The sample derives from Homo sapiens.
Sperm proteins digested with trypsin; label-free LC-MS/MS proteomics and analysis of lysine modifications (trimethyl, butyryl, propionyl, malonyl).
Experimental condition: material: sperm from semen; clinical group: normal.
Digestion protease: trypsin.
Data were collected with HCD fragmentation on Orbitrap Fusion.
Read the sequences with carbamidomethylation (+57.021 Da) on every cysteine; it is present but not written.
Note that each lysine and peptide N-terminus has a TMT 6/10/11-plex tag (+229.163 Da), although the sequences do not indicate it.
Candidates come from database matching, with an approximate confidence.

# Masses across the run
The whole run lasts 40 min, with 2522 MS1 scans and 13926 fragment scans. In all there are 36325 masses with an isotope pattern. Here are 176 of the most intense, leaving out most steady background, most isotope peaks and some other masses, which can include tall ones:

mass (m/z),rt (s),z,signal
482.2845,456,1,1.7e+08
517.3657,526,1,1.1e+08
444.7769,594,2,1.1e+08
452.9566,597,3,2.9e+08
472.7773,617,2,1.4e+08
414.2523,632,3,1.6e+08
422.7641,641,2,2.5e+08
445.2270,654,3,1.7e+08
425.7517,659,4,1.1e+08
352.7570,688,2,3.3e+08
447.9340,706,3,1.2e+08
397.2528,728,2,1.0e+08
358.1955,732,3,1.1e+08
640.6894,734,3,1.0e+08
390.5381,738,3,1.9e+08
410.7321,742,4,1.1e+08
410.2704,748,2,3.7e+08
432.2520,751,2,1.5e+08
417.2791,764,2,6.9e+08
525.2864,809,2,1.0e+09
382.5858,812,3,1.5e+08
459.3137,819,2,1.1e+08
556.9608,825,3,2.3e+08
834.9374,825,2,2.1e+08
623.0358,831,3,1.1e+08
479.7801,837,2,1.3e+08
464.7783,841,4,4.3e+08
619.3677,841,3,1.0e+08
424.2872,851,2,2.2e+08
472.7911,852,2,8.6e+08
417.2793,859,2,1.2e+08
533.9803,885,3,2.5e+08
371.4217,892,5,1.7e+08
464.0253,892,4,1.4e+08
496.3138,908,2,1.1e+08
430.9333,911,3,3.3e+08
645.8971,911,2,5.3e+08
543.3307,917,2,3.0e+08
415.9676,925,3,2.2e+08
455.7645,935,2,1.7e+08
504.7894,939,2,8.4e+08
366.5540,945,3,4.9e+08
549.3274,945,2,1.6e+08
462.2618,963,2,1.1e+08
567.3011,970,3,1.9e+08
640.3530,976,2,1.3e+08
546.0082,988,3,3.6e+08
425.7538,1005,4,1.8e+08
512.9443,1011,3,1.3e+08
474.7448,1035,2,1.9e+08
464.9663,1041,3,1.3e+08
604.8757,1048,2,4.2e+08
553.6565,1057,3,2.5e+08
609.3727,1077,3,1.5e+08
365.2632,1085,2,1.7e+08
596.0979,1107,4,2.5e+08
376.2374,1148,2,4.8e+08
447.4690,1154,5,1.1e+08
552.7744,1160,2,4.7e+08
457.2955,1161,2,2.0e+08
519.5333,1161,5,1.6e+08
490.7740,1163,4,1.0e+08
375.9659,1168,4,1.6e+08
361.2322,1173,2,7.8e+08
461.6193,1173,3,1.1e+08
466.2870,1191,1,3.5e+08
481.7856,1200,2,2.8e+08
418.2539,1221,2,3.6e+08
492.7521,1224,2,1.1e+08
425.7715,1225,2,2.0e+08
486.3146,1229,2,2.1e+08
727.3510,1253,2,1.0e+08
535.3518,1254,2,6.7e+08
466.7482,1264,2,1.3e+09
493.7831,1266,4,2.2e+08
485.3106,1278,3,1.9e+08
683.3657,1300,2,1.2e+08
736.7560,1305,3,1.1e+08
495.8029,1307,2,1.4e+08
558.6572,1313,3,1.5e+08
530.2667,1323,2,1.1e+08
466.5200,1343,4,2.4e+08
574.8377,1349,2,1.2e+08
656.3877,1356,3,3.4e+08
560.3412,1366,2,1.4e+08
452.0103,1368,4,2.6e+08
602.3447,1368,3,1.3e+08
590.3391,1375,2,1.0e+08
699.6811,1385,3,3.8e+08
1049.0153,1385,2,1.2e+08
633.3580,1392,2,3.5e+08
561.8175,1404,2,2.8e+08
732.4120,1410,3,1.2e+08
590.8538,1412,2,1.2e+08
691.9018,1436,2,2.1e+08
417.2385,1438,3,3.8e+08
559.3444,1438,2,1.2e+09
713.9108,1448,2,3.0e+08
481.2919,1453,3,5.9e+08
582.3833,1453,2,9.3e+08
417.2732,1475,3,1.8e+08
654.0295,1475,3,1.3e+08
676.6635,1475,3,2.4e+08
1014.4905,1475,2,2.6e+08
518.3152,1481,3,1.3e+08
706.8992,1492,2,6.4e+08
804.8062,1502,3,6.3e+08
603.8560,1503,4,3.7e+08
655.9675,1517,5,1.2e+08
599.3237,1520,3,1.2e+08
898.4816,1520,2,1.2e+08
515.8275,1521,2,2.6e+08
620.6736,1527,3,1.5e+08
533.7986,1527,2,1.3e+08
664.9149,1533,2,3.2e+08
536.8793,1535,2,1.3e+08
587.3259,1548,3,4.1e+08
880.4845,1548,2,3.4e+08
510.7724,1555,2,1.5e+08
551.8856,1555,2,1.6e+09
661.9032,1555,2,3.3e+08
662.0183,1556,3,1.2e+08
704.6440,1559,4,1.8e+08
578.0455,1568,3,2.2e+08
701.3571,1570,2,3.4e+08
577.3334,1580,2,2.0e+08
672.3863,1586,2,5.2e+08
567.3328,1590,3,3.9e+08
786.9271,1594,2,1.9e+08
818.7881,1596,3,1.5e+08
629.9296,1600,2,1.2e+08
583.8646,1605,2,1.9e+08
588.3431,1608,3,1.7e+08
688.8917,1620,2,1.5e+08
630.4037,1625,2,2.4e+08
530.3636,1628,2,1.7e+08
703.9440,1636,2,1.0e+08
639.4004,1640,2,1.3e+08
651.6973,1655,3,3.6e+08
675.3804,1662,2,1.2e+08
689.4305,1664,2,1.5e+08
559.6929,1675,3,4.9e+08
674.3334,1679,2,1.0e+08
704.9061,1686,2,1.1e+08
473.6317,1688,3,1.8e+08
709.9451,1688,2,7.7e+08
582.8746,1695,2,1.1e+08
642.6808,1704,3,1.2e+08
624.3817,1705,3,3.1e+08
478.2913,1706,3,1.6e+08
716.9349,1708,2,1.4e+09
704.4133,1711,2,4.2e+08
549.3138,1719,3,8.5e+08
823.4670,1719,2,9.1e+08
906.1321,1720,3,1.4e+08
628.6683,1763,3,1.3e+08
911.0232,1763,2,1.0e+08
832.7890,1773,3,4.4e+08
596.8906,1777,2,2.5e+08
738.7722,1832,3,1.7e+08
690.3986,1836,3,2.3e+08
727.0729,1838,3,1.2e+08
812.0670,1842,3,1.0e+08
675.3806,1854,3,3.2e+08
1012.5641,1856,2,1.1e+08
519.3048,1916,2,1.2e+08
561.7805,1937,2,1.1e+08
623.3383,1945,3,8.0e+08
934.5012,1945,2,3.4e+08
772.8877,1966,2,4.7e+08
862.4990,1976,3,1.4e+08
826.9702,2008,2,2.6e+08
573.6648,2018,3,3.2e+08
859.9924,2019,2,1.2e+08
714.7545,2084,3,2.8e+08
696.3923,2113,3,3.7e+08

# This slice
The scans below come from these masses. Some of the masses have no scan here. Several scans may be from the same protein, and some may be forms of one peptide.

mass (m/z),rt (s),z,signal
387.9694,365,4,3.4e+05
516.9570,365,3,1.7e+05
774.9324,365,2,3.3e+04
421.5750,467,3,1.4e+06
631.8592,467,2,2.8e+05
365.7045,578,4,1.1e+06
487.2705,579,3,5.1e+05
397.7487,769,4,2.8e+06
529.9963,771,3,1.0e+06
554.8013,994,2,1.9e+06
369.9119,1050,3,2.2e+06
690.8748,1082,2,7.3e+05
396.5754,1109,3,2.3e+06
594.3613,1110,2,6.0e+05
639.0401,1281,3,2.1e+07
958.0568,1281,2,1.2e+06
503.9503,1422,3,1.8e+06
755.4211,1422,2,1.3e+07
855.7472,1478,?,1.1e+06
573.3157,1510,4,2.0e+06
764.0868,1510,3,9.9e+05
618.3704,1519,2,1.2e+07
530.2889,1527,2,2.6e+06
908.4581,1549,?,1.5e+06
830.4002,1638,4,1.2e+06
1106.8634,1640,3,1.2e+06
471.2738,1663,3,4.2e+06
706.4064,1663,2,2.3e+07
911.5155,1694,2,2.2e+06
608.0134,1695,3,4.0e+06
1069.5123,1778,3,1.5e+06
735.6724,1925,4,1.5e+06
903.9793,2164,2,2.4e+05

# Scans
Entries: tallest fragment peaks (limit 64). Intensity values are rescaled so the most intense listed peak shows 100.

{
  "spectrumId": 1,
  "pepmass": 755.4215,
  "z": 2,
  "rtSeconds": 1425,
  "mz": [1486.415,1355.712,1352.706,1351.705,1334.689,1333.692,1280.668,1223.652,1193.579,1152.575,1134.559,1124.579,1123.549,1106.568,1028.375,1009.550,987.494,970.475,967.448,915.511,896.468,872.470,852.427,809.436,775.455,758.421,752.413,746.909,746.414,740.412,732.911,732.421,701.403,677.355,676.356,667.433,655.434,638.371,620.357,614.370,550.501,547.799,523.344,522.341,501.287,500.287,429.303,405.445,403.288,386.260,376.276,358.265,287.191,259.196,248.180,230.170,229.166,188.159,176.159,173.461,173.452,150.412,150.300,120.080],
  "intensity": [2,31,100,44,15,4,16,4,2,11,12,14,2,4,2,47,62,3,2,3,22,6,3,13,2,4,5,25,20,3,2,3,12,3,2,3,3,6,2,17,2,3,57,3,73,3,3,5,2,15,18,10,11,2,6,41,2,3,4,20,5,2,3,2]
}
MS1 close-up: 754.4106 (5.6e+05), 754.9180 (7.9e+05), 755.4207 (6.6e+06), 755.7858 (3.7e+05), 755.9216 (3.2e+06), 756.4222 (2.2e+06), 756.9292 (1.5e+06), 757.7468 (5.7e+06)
Assignments:
immonium F: 120.080
tag ion: 230.170
a_1: 259.196
b_1: 287.191
a_2: 358.265
y_1: 376.276
b_2: 386.260
b_3: 501.287
y_2: 523.344
b_4: 614.370
y_3-H2O: 620.357
y_3: 638.371
b_5: 701.403
b_6-H2O: 740.412
precursor-H2O++: 746.414
precursor-NH3++: 746.909
y_4: 752.413
b_6: 758.421
y_5: 809.436
b_7: 872.470
y_6: 896.468
b_8-NH3: 970.475
b_8: 987.494
y_7: 1009.550
y_8-H2O: 1106.568
y_8: 1124.579
b_9: 1134.559
y_9: 1223.652
Candidate: GVDLSGNDFK - very strong, 99%

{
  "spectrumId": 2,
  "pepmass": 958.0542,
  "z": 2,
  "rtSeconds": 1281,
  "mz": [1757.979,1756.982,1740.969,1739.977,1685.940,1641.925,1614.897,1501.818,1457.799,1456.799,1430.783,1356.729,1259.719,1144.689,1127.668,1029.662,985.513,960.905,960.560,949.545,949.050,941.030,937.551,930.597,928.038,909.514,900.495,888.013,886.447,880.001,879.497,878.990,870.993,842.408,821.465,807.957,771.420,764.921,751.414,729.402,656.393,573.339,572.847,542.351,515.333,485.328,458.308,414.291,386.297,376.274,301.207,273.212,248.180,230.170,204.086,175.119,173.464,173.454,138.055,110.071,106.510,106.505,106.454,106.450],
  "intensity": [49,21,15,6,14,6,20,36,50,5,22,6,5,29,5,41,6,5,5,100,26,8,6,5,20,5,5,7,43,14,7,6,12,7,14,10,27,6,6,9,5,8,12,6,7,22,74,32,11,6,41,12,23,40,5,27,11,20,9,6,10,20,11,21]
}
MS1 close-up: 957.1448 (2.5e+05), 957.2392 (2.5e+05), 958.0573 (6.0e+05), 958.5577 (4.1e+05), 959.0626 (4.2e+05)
Assignments:
y_1: 175.119
tag ion: 230.170
a_1: 273.212
b_1: 301.207
a_2: 386.297
b_2: 414.291
y_4: 458.308
b_3: 485.328
y_7++: 515.333
b_4: 542.351
y_8++: 572.847
y_5: 573.339
b_5: 656.393
b_10++: 729.402
y_12++: 751.414
b_11++: 764.921
b_6: 771.420
y_13++: 807.957
b_12++: 821.465
b_13++: 870.993
b_7: 886.447
y_6: 930.597
precursor-H2O++: 949.050
precursor-NH3++: 949.545
b_8: 985.513
y_7: 1029.662
y_8-NH3: 1127.668
y_8: 1144.689
y_9: 1259.719
y_10-NH3: 1356.729
y_11: 1430.783
b_10: 1457.799
y_12: 1501.818
y_13: 1614.897
b_12: 1641.925
Candidate: AIAGNDDVKDAIVR - very strong, 99%

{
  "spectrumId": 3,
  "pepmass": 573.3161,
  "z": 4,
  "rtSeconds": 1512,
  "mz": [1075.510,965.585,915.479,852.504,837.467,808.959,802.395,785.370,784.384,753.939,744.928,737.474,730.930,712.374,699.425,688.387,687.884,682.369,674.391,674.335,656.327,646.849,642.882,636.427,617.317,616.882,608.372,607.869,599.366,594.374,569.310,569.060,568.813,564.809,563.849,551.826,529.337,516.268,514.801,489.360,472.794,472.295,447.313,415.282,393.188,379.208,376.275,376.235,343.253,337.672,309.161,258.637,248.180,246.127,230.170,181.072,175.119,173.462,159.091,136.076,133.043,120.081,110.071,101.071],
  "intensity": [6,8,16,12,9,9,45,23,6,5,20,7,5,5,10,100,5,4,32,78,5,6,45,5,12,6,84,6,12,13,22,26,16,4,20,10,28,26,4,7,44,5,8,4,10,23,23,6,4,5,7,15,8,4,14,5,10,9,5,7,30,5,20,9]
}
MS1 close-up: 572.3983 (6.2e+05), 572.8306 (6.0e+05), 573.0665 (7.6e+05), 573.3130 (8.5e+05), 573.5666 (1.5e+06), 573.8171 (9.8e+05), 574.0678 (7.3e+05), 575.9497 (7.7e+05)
Assignments:
immonium Q: 101.071
immonium H: 110.071
immonium F: 120.081
immonium C(cam): 133.043
y_1: 175.119
tag ion: 230.170
y_4++: 258.637
y_5++: 309.161
y_6++: 337.672
b_1: 343.253
y_3: 379.208
y_7-NH3++: 393.188
b_3++: 415.282
b_4++: 472.794
y_4: 516.268
b_5++: 529.337
b_6-H2O++: 563.849
precursor-H2O++++: 568.813
precursor-NH3++++: 569.060
precursor-NH3++++ iso1: 569.310
b_7-H2O++: 599.366
b_7++: 608.372
y_5: 617.317
y_6-H2O: 656.327
y_6: 674.335
b_8++: 688.387
b_9++: 744.928
y_7-H2O: 784.384
y_7-NH3: 785.370
y_7: 802.395
b_10++: 808.959
b_11++: 837.467
y_8: 915.479
y_9: 1075.510
Candidate: IKEDISACLQGTHGFR - very strong, 99%

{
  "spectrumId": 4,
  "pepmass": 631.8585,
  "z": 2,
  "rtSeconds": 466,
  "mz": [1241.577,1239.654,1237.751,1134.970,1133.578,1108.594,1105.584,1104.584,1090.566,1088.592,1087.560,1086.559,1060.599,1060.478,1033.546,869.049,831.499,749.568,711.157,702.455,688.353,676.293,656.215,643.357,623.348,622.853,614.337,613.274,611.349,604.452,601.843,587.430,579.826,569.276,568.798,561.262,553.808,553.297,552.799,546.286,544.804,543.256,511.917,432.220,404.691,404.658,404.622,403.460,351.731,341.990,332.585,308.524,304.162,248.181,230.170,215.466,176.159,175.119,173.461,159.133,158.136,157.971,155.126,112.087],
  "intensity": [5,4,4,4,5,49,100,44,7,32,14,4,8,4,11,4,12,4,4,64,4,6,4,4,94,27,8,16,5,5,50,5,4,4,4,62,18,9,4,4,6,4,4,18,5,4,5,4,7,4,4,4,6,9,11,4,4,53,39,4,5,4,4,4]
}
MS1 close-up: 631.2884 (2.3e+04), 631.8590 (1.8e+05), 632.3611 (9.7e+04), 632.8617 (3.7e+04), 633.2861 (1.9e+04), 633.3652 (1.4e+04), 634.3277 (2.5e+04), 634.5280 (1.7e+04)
Assignments:
immonium R-NH3: 112.087
y_1: 175.119
tag ion: 230.170
y_2: 304.162
y_4: 432.220
y_5-H2O: 543.256
b_6++: 544.804
y_5: 561.262
b_1: 587.430
precursor-H2O++: 622.853
precursor-NH3++: 623.348
y_6: 676.293
b_2: 702.455
b_3: 831.499
a_6: 1060.599
b_6: 1088.592
Candidate: KDEAGER - strong, 95%

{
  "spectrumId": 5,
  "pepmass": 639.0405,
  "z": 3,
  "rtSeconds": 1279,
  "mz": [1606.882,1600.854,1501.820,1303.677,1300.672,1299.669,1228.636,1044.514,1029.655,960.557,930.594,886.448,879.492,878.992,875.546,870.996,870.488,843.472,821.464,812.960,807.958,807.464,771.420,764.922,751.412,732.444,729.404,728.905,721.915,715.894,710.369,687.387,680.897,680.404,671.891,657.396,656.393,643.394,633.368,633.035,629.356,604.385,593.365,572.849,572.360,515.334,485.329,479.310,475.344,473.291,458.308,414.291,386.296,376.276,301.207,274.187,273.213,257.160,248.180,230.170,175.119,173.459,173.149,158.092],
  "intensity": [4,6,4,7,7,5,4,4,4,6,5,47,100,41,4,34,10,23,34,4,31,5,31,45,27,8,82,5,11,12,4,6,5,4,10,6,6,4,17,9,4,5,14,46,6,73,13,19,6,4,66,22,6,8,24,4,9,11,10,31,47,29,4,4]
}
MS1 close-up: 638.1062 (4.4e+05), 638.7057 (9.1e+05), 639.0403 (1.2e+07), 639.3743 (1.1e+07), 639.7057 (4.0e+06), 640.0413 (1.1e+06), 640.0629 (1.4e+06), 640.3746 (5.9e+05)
Same neutral mass as scan 2, at another charge and at about the same time. The peaks in common include that scan's y_4, y_6, y_7, y_7++, y_8++, y_12, y_12++ and y_13++.
Assignments:
y_1-NH3: 158.092
y_1: 175.119
tag ion: 230.170
y_2-NH3: 257.160
a_1: 273.213
y_2: 274.187
b_1: 301.207
a_2: 386.296
b_2: 414.291
y_4: 458.308
int KD: 473.291
b_3: 485.329
y_7++: 515.334
int DVK: 572.360
y_8++: 572.849
precursor-H2O+++: 633.035
precursor-NH3+++: 633.368
int VKDA: 643.394
b_5: 656.393
b_9++: 671.891
y_10++: 687.387
y_11++: 715.894
b_10++: 729.404
y_12++: 751.412
b_11++: 764.922
b_6: 771.420
y_13++: 807.958
b_12++: 821.464
b_13++: 870.996
b_7: 886.448
y_6: 930.594
y_7: 1029.655
y_12: 1501.820
Candidate: AIAGNDDVKDAIVR - very strong, 99%

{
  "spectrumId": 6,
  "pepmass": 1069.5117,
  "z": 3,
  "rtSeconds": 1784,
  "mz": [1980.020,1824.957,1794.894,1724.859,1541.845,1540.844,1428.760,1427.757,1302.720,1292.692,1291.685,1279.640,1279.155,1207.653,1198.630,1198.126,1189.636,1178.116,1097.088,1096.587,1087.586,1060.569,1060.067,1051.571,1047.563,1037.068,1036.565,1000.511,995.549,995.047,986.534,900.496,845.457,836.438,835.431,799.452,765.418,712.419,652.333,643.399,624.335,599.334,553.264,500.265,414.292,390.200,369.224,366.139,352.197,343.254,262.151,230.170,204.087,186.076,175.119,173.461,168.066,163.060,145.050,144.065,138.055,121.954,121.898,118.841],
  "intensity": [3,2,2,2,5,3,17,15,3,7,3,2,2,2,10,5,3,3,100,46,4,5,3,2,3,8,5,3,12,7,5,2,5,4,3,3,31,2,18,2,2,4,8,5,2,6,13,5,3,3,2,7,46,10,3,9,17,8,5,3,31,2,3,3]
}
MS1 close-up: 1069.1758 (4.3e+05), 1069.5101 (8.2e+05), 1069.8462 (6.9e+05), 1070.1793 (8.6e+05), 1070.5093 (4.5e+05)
Assignments:
ox HexNAc fragment: 138.055
ox HexNAc fragment: 144.065
ox HexNAc-2H2O: 168.066
y_1: 175.119
ox HexNAc-H2O: 186.076
ox HexNAc: 204.087
tag ion: 230.170
y_3-NH3: 352.197
ox HexHexNAc: 366.139
y_3: 369.224
b_1: 390.200
y_4: 500.265
b_2: 553.264
y_5: 599.334
a_3: 624.335
b_3: 652.333
y_6: 712.419
b_4: 765.418
y_7: 799.452
y_8: 900.496
Y0++: 995.047
Y0++ iso1: 995.549
Y1++: 1096.587
Y1++ iso1: 1097.088
Y2++: 1198.126
Y2++ iso1: 1198.630
y_11-NH3: 1207.653
Y3++: 1279.155
Candidate: CYVIPLN(HexNAc2Hex5)TSIVMPPR at M+1 - strong, 90%

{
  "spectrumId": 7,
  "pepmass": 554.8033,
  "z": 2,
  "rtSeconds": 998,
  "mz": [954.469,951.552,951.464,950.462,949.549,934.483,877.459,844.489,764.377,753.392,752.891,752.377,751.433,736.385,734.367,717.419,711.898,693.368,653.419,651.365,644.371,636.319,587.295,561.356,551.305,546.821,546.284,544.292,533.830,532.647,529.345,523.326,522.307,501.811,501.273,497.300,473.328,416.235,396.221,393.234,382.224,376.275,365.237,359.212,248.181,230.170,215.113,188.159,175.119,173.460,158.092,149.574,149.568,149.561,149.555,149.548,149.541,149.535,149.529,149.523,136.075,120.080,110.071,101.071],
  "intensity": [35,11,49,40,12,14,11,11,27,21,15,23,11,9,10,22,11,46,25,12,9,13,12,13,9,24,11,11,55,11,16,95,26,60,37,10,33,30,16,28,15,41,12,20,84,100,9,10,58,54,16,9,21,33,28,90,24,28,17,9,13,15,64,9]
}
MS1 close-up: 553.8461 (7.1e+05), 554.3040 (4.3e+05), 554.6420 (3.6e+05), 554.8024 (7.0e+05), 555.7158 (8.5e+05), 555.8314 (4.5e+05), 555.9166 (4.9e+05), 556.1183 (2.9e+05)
Assignments:
immonium Q: 101.071
immonium Y: 136.075
y_1-NH3: 158.092
y_1: 175.119
y_2-NH3: 215.113
tag ion: 230.170
b_2: 416.235
precursor-NH3++: 546.284
a_3: 551.305
b_4: 636.319
y_6: 693.368
a_5: 736.385
b_5: 764.377
b_6: 877.459
b_7: 934.483
Candidate: ADYGQLGR - strong, 95%

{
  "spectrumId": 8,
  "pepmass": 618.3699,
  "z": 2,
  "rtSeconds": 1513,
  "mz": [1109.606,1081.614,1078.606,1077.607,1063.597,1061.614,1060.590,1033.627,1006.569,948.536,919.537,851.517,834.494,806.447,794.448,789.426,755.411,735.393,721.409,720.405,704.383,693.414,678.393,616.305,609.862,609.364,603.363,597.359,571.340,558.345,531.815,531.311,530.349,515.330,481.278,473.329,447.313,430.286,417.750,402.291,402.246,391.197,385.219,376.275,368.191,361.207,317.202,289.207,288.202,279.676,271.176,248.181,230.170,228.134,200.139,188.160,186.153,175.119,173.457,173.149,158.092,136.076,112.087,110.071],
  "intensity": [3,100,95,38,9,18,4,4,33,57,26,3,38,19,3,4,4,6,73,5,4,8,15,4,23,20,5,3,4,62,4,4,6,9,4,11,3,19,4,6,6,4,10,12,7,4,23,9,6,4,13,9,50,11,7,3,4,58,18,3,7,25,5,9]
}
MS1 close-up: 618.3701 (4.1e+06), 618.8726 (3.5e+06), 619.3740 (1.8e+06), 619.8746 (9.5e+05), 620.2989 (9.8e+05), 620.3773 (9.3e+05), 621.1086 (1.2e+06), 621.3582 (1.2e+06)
Assignments:
immonium R-NH3: 112.087
immonium Y: 136.076
y_1-NH3: 158.092
y_1: 175.119
int LN-CO: 200.139
int LN: 228.134
tag ion: 230.170
y_2-NH3: 271.176
y_2: 288.202
a_1: 289.207
b_1: 317.202
y_3-NH3: 385.219
int YLN: 391.197
y_3: 402.246
a_2: 402.291
b_2: 430.286
y_4: 515.330
a_3: 530.349
b_3: 558.345
precursor-H2O++: 609.364
precursor-H2O++ iso1: 609.862
y_5: 678.393
a_4: 693.414
b_4-NH3: 704.383
b_4: 721.409
y_6-NH3: 789.426
y_6: 806.447
b_5: 834.494
y_7: 919.537
b_6: 948.536
a_7: 1033.627
b_7: 1061.614
Candidate: SLQYLNLR - very strong, 99%

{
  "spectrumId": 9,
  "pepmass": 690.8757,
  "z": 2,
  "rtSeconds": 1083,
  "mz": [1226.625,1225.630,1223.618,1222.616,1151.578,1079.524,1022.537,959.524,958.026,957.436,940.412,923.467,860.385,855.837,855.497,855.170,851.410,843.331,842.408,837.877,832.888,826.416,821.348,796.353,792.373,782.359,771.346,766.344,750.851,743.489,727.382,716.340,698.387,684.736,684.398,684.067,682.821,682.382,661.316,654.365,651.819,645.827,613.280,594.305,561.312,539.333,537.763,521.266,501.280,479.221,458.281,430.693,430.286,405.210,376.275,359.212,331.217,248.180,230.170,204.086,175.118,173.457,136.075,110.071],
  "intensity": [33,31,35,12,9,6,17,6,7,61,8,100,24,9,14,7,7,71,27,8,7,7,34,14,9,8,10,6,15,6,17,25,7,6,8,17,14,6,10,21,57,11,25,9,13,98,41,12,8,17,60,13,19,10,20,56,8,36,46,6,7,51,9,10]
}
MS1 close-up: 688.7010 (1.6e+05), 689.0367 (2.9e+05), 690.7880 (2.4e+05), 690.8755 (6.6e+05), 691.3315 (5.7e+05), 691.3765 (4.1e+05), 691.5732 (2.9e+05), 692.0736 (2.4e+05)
Assignments:
immonium Y: 136.075
tag ion: 230.170
a_1: 331.217
b_1: 359.212
y_1: 376.275
a_2: 430.286
b_2: 458.281
y_2: 539.333
y_3: 654.365
b_5: 727.382
y_5: 826.416
b_6: 842.408
y_6: 923.467
y_7: 1022.537
Candidate: EVPGDDYK - very strong, 99%

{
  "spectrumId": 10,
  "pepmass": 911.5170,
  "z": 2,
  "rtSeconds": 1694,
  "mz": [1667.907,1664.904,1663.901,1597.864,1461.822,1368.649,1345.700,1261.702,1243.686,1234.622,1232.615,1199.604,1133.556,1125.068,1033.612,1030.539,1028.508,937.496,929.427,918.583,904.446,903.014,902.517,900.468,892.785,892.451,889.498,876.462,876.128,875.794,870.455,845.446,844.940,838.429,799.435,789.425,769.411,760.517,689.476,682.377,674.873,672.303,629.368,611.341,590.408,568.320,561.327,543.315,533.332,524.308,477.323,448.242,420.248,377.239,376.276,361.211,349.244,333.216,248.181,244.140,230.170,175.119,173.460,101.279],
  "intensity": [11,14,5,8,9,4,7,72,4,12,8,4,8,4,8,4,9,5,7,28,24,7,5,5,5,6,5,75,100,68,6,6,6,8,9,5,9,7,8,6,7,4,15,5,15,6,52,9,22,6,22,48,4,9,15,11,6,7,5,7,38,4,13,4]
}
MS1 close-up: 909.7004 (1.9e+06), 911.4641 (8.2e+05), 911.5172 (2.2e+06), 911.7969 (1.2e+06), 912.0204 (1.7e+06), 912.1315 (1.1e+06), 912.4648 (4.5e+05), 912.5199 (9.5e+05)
Assignments:
tag ion: 230.170
a_1: 333.216
b_1: 361.211
y_1: 376.276
a_2: 420.248
b_2: 448.242
y_2: 477.323
a_3: 533.332
b_3-H2O: 543.315
b_3: 561.327
y_3: 590.408
y_4: 689.476
y_5: 760.517
b_5: 789.425
precursor-H2O++: 902.517
precursor-H2O++ iso1: 903.014
b_6: 904.446
y_7: 918.583
y_8: 1033.612
b_9: 1133.556
b_10: 1232.615
y_10-H2O: 1243.686
y_10: 1261.702
b_11: 1345.700
y_12: 1461.822
Candidate: MSIPMDGTAVITK - very strong, 99%

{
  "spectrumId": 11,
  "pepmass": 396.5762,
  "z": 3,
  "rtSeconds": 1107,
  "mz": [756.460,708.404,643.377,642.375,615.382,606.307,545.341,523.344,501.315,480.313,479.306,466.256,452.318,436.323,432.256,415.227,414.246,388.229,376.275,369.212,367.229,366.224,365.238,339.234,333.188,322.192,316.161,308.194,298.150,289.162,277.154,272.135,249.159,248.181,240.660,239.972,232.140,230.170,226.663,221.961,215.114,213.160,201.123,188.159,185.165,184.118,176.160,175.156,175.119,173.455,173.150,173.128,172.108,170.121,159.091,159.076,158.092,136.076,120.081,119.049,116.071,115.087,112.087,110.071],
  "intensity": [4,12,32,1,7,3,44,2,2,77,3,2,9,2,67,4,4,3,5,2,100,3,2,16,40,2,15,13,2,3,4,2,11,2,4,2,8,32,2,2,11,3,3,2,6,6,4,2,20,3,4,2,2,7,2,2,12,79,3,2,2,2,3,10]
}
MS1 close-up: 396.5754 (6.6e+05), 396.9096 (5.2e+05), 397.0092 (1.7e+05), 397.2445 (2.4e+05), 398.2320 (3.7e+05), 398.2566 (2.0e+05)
Assignments:
immonium H: 110.071
immonium R-NH3: 112.087
immonium Y: 136.076
y_1-NH3: 158.092
int TG: 159.076
int VT-CO: 173.128
y_1: 175.119
b_1++: 184.118
int IV-CO: 185.165
int VT: 201.123
int IV: 213.160
y_2-NH3: 215.114
tag ion: 230.170
y_2: 232.140
b_2++: 240.660
int LY-CO: 249.159
int LY: 277.154
y_3-NH3: 316.161
b_3++: 322.192
y_3: 333.188
a_1: 339.234
b_1: 367.229
y_4-H2O: 414.246
y_4-NH3: 415.227
y_4: 432.256
a_2: 452.318
b_2: 480.313
y_5: 545.341
a_3: 615.382
b_3: 643.377
y_6: 708.404
b_4: 756.460
Candidate: HLYIVTGR - very strong, 99%

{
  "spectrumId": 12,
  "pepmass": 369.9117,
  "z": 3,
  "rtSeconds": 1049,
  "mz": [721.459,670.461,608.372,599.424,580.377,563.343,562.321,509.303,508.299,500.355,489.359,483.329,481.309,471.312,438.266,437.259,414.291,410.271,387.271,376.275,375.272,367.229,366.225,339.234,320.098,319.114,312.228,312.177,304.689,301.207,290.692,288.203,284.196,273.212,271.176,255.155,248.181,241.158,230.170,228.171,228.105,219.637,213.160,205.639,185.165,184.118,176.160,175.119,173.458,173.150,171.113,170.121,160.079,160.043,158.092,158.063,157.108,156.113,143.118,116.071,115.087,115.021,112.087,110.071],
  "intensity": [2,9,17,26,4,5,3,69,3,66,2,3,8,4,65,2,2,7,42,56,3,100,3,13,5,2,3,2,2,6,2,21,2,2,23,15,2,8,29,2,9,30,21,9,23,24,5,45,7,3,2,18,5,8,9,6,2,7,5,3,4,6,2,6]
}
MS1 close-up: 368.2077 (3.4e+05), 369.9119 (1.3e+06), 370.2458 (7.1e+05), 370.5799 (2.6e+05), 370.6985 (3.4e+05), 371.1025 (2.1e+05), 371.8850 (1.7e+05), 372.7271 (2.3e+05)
Assignments:
immonium H: 110.071
immonium R-NH3: 112.087
int AV-CO: 143.118
y_1-H2O: 157.108
y_1-NH3: 158.092
int AV: 171.113
y_1: 175.119
b_1++: 184.118
int VL-CO: 185.165
int VL: 213.160
b_2++: 219.637
tag ion: 230.170
b_3++: 255.155
y_2-NH3: 271.176
int AVL: 284.196
y_2: 288.203
b_4++: 304.689
int VLV: 312.228
a_1: 339.234
b_1: 367.229
y_3: 387.271
a_2: 410.271
b_2: 438.266
a_3: 481.309
y_4-NH3: 483.329
y_4: 500.355
b_3: 509.303
a_4: 580.377
y_5: 599.424
b_4: 608.372
y_6: 670.461
b_5: 721.459
Candidate: HAAVLVLR - very strong, 99%

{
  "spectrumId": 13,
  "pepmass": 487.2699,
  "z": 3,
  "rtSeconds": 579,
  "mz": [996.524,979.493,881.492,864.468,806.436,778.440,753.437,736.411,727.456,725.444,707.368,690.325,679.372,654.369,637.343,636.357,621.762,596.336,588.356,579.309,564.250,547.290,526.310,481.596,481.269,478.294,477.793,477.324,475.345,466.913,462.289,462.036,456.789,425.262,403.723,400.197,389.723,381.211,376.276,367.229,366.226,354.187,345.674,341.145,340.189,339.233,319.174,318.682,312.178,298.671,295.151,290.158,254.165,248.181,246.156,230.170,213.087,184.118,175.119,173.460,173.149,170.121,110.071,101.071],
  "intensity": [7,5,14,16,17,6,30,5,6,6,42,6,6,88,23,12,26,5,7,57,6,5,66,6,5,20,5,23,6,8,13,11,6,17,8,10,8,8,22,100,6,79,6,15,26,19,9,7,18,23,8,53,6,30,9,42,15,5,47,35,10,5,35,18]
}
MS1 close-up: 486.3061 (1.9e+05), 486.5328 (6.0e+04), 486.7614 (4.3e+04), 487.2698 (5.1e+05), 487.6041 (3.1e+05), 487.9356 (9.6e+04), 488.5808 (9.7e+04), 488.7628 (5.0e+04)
Assignments:
immonium Q: 101.071
immonium H: 110.071
y_1: 175.119
b_1++: 184.118
int PD: 213.087
tag ion: 230.170
b_3++: 290.158
y_2-NH3: 295.151
y_2: 312.178
y_5-H2O++: 318.682
y_5-NH3++: 319.174
a_1: 339.233
int PDQ: 341.145
b_4-NH3++: 345.674
b_4++: 354.187
b_1: 367.229
b_5++: 403.723
y_3: 425.262
precursor-H2O+++: 481.269
precursor-NH3+++: 481.596
y_4: 526.310
y_9++: 547.290
b_3: 579.309
y_5-H2O: 636.357
y_5-NH3: 637.343
y_5: 654.369
a_4: 679.372
b_4: 707.368
y_6-NH3: 736.411
y_6: 753.437
a_5: 778.440
b_5: 806.436
y_7-NH3: 864.468
y_7: 881.492
y_8-NH3: 979.493
y_8: 996.524
Candidate: HPDQVQTLHR - very strong, 99%

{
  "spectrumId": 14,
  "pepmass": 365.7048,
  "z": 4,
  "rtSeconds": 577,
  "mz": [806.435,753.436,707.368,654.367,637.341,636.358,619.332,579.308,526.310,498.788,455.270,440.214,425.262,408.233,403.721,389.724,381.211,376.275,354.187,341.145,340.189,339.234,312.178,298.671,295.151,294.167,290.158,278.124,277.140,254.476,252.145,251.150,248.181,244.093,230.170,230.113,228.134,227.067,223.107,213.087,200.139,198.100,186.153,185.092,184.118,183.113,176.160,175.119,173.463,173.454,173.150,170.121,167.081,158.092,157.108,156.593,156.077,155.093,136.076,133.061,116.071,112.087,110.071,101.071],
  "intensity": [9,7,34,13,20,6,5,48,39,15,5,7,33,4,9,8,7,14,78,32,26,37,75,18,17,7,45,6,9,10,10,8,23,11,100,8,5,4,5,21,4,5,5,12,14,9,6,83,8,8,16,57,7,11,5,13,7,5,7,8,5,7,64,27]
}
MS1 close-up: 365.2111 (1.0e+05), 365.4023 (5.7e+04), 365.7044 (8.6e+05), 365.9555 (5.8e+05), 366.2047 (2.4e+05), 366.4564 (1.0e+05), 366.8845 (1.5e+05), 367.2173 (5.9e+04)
Same neutral mass as scan 13, at another charge and at about the same time. Shared peaks include that scan's b_5, b_5++, y_1, y_2, y_3, y_4, y_5 and y_6.
Assignments:
immonium Q: 101.071
immonium H: 110.071
immonium R-NH3: 112.087
y_2++: 156.593
y_1-H2O: 157.108
y_1-NH3: 158.092
y_1: 175.119
b_1++: 184.118
int PD-CO: 185.092
int QV-CO: 200.139
int PD: 213.087
int QV: 228.134
int QT: 230.113
tag ion: 230.170
int DQ: 244.093
int LH: 251.150
b_3++: 290.158
y_2-H2O: 294.167
y_2-NH3: 295.151
y_2: 312.178
a_1: 339.234
int PDQ: 341.145
b_4++: 354.187
b_5++: 403.721
y_3-NH3: 408.233
y_3: 425.262
int PDQV: 440.214
y_4: 526.310
b_3: 579.308
y_5-H2O: 636.358
y_5-NH3: 637.341
y_5: 654.367
b_4: 707.368
y_6: 753.436
b_5: 806.435
Candidate: HPDQVQTLHR - very strong, 99%

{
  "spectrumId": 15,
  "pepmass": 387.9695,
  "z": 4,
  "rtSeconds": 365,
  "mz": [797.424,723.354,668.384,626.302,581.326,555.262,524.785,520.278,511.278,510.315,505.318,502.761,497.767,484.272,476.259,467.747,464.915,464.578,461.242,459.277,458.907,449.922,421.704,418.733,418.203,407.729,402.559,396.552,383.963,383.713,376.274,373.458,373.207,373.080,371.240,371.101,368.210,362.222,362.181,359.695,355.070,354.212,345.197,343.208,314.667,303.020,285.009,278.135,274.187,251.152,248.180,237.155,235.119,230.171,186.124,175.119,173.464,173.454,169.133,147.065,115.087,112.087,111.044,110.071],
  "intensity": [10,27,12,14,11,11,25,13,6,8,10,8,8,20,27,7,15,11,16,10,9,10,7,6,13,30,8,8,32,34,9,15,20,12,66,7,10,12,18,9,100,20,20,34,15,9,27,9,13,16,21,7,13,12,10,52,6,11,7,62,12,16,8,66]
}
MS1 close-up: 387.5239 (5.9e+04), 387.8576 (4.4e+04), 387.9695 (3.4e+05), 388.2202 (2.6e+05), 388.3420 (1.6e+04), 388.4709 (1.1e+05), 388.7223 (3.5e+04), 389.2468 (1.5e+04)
Assignments:
immonium H: 110.071
immonium R-NH3: 112.087
y_1: 175.119
y_3++: 186.124
tag ion: 230.171
int PH: 235.119
b_2++: 251.152
y_2: 274.187
y_6++: 343.208
b_1: 345.197
y_3-NH3: 354.212
b_4-NH3++: 359.695
b_4++: 368.210
y_3: 371.240
precursor-NH3++++: 383.713
precursor-NH3++++ iso1: 383.963
y_7++: 407.729
b_6++: 461.242
y_8-NH3++: 467.747
y_8++: 476.259
b_2-NH3: 484.272
b_7-H2O++: 502.761
y_4-NH3: 510.315
y_9++: 524.785
b_3-NH3: 581.326
y_6-NH3: 668.384
y_7-NH3: 797.424
Candidate: DRPHEGTRPVR - very strong, 99%

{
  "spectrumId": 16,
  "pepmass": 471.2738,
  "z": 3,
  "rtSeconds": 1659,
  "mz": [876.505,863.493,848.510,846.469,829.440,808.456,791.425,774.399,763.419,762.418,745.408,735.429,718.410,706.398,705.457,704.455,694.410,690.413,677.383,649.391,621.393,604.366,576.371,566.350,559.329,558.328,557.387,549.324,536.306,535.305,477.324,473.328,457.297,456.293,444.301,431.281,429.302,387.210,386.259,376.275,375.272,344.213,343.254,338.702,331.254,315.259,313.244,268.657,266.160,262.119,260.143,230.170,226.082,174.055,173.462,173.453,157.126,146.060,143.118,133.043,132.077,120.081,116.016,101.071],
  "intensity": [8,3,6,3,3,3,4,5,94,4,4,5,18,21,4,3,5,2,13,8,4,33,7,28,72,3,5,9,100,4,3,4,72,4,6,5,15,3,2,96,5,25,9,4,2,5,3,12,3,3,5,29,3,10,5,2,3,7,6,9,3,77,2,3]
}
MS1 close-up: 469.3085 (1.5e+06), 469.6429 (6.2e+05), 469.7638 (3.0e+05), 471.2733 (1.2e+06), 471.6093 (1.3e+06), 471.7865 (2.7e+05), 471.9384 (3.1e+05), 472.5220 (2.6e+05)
Assignments:
immonium F: 120.081
immonium C(cam): 133.043
tag ion: 230.170
y_2-NH3++: 260.143
y_2++: 268.657
a_1: 315.259
b_1: 343.254
y_1: 376.275
b_2: 444.301
y_2: 536.306
b_3: 559.329
y_3: 649.391
b_4: 706.398
a_5: 735.429
b_5-H2O: 745.408
b_5: 763.419
a_6: 848.510
b_6: 876.505
Candidate: ITDFGLCK - strong, 95%

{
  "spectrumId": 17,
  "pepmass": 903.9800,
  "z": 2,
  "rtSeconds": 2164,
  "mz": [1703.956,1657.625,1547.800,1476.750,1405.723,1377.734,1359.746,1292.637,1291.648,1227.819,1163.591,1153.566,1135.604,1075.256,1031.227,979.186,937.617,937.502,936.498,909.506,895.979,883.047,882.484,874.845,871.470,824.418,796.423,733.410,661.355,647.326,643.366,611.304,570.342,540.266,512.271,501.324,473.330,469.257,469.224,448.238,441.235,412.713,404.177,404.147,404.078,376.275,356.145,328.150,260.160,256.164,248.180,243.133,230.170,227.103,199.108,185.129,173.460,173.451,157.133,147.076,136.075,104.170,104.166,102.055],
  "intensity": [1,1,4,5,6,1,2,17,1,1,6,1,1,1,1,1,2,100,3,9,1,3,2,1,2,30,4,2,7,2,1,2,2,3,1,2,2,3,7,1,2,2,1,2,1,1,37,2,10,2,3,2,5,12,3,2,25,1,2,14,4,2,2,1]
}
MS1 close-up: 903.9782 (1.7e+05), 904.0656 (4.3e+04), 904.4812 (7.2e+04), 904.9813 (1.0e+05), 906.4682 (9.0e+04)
Assignments:
immonium E: 102.055
immonium Y: 136.075
y_1: 147.076
int LA-CO: 157.133
int LA: 185.129
int PE-CO: 199.108
int PE: 227.103
tag ion: 230.170
y_2-NH3: 243.133
int LAA: 256.164
y_2: 260.160
int PEE: 356.145
a_3: 473.330
b_3: 501.324
int PEELA: 540.266
int PEELAA: 611.304
b_4: 661.355
a_5: 796.423
b_5: 824.418
a_6: 909.506
b_6: 937.502
a_8: 1135.604
b_8: 1163.591
b_9: 1292.637
a_10: 1377.734
b_10: 1405.723
b_11: 1476.750
b_12: 1547.800
Candidate: TGLCYLPEELAALQ - very strong, 99%

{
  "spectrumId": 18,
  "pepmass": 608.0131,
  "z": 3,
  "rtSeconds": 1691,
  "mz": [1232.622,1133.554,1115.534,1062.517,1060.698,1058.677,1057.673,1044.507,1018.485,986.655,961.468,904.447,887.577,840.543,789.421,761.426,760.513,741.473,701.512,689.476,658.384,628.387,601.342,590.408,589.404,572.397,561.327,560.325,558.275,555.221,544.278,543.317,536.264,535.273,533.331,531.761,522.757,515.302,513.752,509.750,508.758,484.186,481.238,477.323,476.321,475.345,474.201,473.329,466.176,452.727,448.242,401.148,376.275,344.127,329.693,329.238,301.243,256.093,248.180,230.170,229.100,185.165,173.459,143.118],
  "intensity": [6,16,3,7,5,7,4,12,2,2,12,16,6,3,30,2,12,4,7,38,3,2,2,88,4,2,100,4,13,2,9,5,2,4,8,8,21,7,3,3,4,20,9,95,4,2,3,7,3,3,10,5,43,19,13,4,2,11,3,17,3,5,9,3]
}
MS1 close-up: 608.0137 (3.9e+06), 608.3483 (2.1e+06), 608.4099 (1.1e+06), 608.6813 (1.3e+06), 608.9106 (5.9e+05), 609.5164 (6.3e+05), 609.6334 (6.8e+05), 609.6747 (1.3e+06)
Same neutral mass as scan 10, in a different charge state and at about the same time. The peaks in common include that scan's b_6, b_9, b_10, y_1, y_2, y_3, y_4 and y_5.
Assignments:
int PM: 229.100
tag ion: 230.170
int PMD: 344.127
y_1: 376.275
int PMDG: 401.148
b_2: 448.242
y_2: 477.323
a_3: 533.331
b_3-H2O: 543.317
b_3: 561.327
y_3-H2O: 572.397
y_3: 590.408
b_4: 658.384
y_4: 689.476
y_5: 760.513
a_5: 761.426
b_5: 789.421
b_6: 904.447
b_7: 961.468
b_8-H2O: 1044.507
b_8: 1062.517
b_9-H2O: 1115.534
b_9: 1133.554
b_10: 1232.622
Candidate: MSIPMDGTAVITK - very strong, 99%

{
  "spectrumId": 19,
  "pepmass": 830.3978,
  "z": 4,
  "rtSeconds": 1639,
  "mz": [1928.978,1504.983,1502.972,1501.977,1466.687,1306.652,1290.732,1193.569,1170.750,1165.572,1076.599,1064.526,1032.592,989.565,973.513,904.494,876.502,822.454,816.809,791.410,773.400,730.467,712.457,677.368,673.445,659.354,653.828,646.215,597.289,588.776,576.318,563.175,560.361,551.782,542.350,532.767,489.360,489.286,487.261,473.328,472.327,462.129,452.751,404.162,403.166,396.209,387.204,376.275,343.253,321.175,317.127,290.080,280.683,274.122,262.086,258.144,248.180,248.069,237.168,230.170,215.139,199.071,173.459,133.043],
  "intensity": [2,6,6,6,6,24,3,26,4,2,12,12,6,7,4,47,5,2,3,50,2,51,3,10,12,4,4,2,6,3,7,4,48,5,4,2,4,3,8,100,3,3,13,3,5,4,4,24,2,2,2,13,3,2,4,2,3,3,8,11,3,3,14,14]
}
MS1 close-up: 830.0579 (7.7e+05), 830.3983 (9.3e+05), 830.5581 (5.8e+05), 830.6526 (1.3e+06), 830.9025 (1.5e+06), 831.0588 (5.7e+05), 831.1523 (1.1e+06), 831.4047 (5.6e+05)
Assignments:
immonium C(cam): 133.043
int TL: 215.139
tag ion: 230.170
y_2++: 237.168
int SC: 248.069
int GLS: 258.144
int CT: 262.086
int IC: 274.122
y_3++: 280.683
int CE: 290.080
int CVG: 317.127
y_1: 376.275
int ICE: 403.166
int SCVG: 404.162
int CGDE: 462.129
y_2: 473.328
b_3: 489.286
y_3-H2O: 542.350
y_3: 560.361
b_4: 576.318
b_5-H2O: 659.354
y_4: 673.445
b_5: 677.368
y_5-H2O: 712.457
y_5: 730.467
b_6-H2O: 773.400
b_6: 791.410
a_7: 876.502
b_7: 904.494
y_7: 989.565
b_8: 1064.526
y_8: 1076.599
a_9: 1165.572
b_9: 1193.569
y_10: 1290.732
b_10: 1306.652
b_11: 1466.687
Candidate: ASTSTNICELCTCGDETLSCVGLSPK - very strong, 99%

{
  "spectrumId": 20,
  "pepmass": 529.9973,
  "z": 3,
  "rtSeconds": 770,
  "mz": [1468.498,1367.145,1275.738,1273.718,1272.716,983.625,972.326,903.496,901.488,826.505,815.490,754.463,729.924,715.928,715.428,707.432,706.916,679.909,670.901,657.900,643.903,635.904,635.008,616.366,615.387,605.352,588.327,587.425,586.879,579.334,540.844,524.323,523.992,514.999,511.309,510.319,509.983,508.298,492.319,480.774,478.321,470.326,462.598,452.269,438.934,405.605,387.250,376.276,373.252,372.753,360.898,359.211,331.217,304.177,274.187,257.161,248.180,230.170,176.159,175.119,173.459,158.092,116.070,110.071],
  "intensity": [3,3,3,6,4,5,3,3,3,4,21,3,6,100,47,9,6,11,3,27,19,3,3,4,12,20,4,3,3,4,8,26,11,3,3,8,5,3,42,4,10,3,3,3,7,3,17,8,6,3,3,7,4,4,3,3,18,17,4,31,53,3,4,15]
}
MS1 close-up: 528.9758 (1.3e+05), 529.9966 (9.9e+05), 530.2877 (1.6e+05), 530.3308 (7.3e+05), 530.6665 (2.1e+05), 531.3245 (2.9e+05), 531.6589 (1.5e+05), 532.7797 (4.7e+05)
Assignments:
immonium H: 110.071
y_1-NH3: 158.092
y_1: 175.119
tag ion: 230.170
y_2-NH3: 257.161
y_2: 274.187
a_1: 331.217
b_1: 359.211
b_3++: 387.250
b_5++: 492.319
y_4: 508.298
precursor-H2O+++: 523.992
precursor-NH3+++: 524.323
b_6++: 540.844
y_8++: 586.879
y_5-NH3: 588.327
y_5: 605.352
y_9++: 615.387
b_8++: 657.900
b_9++: 707.432
y_7: 815.490
b_5: 983.625
Candidate: EGKPLPPHVR - very strong, 99%

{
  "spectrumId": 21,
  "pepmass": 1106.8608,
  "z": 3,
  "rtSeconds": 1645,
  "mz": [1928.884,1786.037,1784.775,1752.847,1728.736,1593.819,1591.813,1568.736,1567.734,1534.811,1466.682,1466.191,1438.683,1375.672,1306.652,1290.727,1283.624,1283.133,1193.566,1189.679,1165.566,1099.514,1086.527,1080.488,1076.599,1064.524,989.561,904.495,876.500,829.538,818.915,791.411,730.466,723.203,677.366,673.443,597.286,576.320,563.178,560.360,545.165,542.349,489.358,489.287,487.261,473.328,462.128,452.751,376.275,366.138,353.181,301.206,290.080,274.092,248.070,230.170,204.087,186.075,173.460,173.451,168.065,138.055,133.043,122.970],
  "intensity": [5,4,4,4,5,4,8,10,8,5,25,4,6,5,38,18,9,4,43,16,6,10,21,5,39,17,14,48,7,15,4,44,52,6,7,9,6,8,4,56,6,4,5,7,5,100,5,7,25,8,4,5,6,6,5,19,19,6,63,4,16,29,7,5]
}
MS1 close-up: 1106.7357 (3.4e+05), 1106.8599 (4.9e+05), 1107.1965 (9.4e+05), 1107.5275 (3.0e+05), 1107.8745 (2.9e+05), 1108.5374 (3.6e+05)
Same neutral mass as scan 19, in a different charge state and at about the same time. Recurring here: scan 19's y_1, y_2, y_3, y_4, y_5, y_7, y_8 and y_10.
Assignments:
immonium C(cam): 133.043
tag ion: 230.170
int SC: 248.070
int CE: 290.080
b_1: 301.206
y_1: 376.275
int CGDE: 462.128
y_2: 473.328
b_3: 489.287
y_3-H2O: 542.349
y_3: 560.360
b_4: 576.320
y_4: 673.443
b_5: 677.366
y_5: 730.466
b_6: 791.411
y_6: 829.538
a_7: 876.500
b_7: 904.495
y_7: 989.561
b_8: 1064.524
y_8: 1076.599
a_9: 1165.566
y_9: 1189.679
b_9: 1193.566
y_10: 1290.727
b_10: 1306.652
a_11: 1438.683
b_11: 1466.682
y_12: 1534.811
b_12: 1567.734
b_12 iso1: 1568.736
y_13: 1591.813
b_14: 1784.775
Candidate: ASTSTNICELCTCGDETLSCVGLSPK - very strong, 99%

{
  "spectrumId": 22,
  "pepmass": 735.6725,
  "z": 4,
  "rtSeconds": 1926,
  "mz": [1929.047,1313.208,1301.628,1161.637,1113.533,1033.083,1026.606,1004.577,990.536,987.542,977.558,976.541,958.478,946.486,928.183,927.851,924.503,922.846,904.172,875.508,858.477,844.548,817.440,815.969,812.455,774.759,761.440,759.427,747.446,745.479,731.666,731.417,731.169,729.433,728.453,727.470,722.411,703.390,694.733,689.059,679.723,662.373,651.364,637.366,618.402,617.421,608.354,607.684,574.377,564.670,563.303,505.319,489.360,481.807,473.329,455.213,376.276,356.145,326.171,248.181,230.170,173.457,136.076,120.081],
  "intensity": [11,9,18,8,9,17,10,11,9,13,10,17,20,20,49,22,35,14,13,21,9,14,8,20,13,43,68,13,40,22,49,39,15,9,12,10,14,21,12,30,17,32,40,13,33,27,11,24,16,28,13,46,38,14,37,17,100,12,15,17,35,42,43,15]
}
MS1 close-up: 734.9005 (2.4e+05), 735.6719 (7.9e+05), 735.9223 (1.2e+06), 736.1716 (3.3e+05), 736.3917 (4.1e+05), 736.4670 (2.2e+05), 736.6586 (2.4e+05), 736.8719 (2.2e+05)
Assignments:
immonium F: 120.081
tag ion: 230.170
y_1: 376.276
b_4++: 481.807
y_2: 505.319
b_8+++: 564.670
b_9+++: 607.684
y_3: 618.402
b_10+++: 651.364
b_11+++: 689.059
int LQEK: 728.453
y_4-H2O: 729.433
precursor-H2O++++: 731.169
precursor-NH3++++: 731.417
precursor-NH3++++ iso1: 731.666
y_4: 747.446
b_13+++: 774.759
b_14+++: 812.455
y_5-NH3: 858.477
y_5: 875.508
b_10++: 976.541
b_11++: 1033.083
b_13++: 1161.637
Candidate: DKFLQEKDEMLQELEK - very strong, 99%

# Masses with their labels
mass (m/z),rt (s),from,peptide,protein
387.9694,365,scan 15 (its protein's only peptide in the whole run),DRPHEGTRPVR,CORO1A (rests on one peptide)
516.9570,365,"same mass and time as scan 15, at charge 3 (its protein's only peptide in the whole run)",DRPHEGTRPVR,CORO1A (rests on one peptide)
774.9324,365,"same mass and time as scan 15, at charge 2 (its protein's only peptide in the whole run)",DRPHEGTRPVR,CORO1A (rests on one peptide)
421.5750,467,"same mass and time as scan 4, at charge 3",KDEAGER,PMFBP1
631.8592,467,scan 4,KDEAGER,PMFBP1
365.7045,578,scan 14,HPDQVQTLHR,LRRC37B
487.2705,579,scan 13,HPDQVQTLHR,LRRC37B
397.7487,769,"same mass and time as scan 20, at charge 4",EGKPLPPHVR,EML2
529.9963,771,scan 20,EGKPLPPHVR,EML2
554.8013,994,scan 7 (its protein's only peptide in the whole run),ADYGQLGR,SERGEF (rests on one peptide)
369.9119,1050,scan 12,HAAVLVLR,MTOR
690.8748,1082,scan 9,EVPGDDYK,LRRC37B
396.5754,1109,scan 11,HLYIVTGR,CCIN
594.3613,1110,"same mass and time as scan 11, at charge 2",HLYIVTGR,CCIN
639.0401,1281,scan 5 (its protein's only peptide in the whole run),AIAGNDDVKDAIVR,ARMC6 (rests on one peptide)
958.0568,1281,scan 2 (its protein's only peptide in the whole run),AIAGNDDVKDAIVR,ARMC6 (rests on one peptide)
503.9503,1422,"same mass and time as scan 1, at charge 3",GVDLSGNDFK,FLII
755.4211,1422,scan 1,GVDLSGNDFK,FLII
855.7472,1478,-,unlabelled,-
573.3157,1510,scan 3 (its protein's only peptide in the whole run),IKEDISACLQGTHGFR,FAM81B (rests on one peptide)
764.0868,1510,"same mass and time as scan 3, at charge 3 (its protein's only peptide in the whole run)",IKEDISACLQGTHGFR,FAM81B (rests on one peptide)
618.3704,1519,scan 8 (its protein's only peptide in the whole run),SLQYLNLR,LRRC23 (rests on one peptide)
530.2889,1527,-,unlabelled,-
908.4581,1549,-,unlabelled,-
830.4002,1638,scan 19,ASTSTNICELCTCGDETLSCVGLSPK,LRRC37B
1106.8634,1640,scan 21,ASTSTNICELCTCGDETLSCVGLSPK,LRRC37B
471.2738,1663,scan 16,ITDFGLCK,AKT1 (or a close relative)
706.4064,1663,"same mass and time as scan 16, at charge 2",ITDFGLCK,AKT1 (or a close relative)
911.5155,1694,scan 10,MSIPMDGTAVITK,CCIN
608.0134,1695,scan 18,MSIPMDGTAVITK,CCIN
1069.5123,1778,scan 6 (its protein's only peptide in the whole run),CYVIPLN(HexNAc2Hex5)TSIVMPPR at M+1,ITM2B (rests on one peptide)
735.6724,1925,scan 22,DKFLQEKDEMLQELEK,PMFBP1
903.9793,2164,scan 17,TGLCYLPEELAALQ,FLII

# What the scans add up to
- Scans 1 and 17: 2 peptides of Protein flightless-1 homolog (FLII, Q13045). These scans cover residues 12-21 and 43-56 of its 1269 residues.
- Scans 4 and 22: 2 peptides of Polyamine-modulated factor 1-binding protein 1 (PMFBP1, Q8TBY8). These scans cover residues 2-8 and 400-415 of its 1007 residues.
- Scans 9, 13, 14, 19 and 21: 3 peptides of Leucine-rich repeat-containing protein 37B (LRRC37B, Q96QE4). These scans cover residues 474-483, 514-539 and 896-903 of its 947 residues.
- Scans 10, 11 and 18: 2 peptides of Calicin (CCIN, Q13939). These scans cover residues 409-421 and 425-432 of its 588 residues.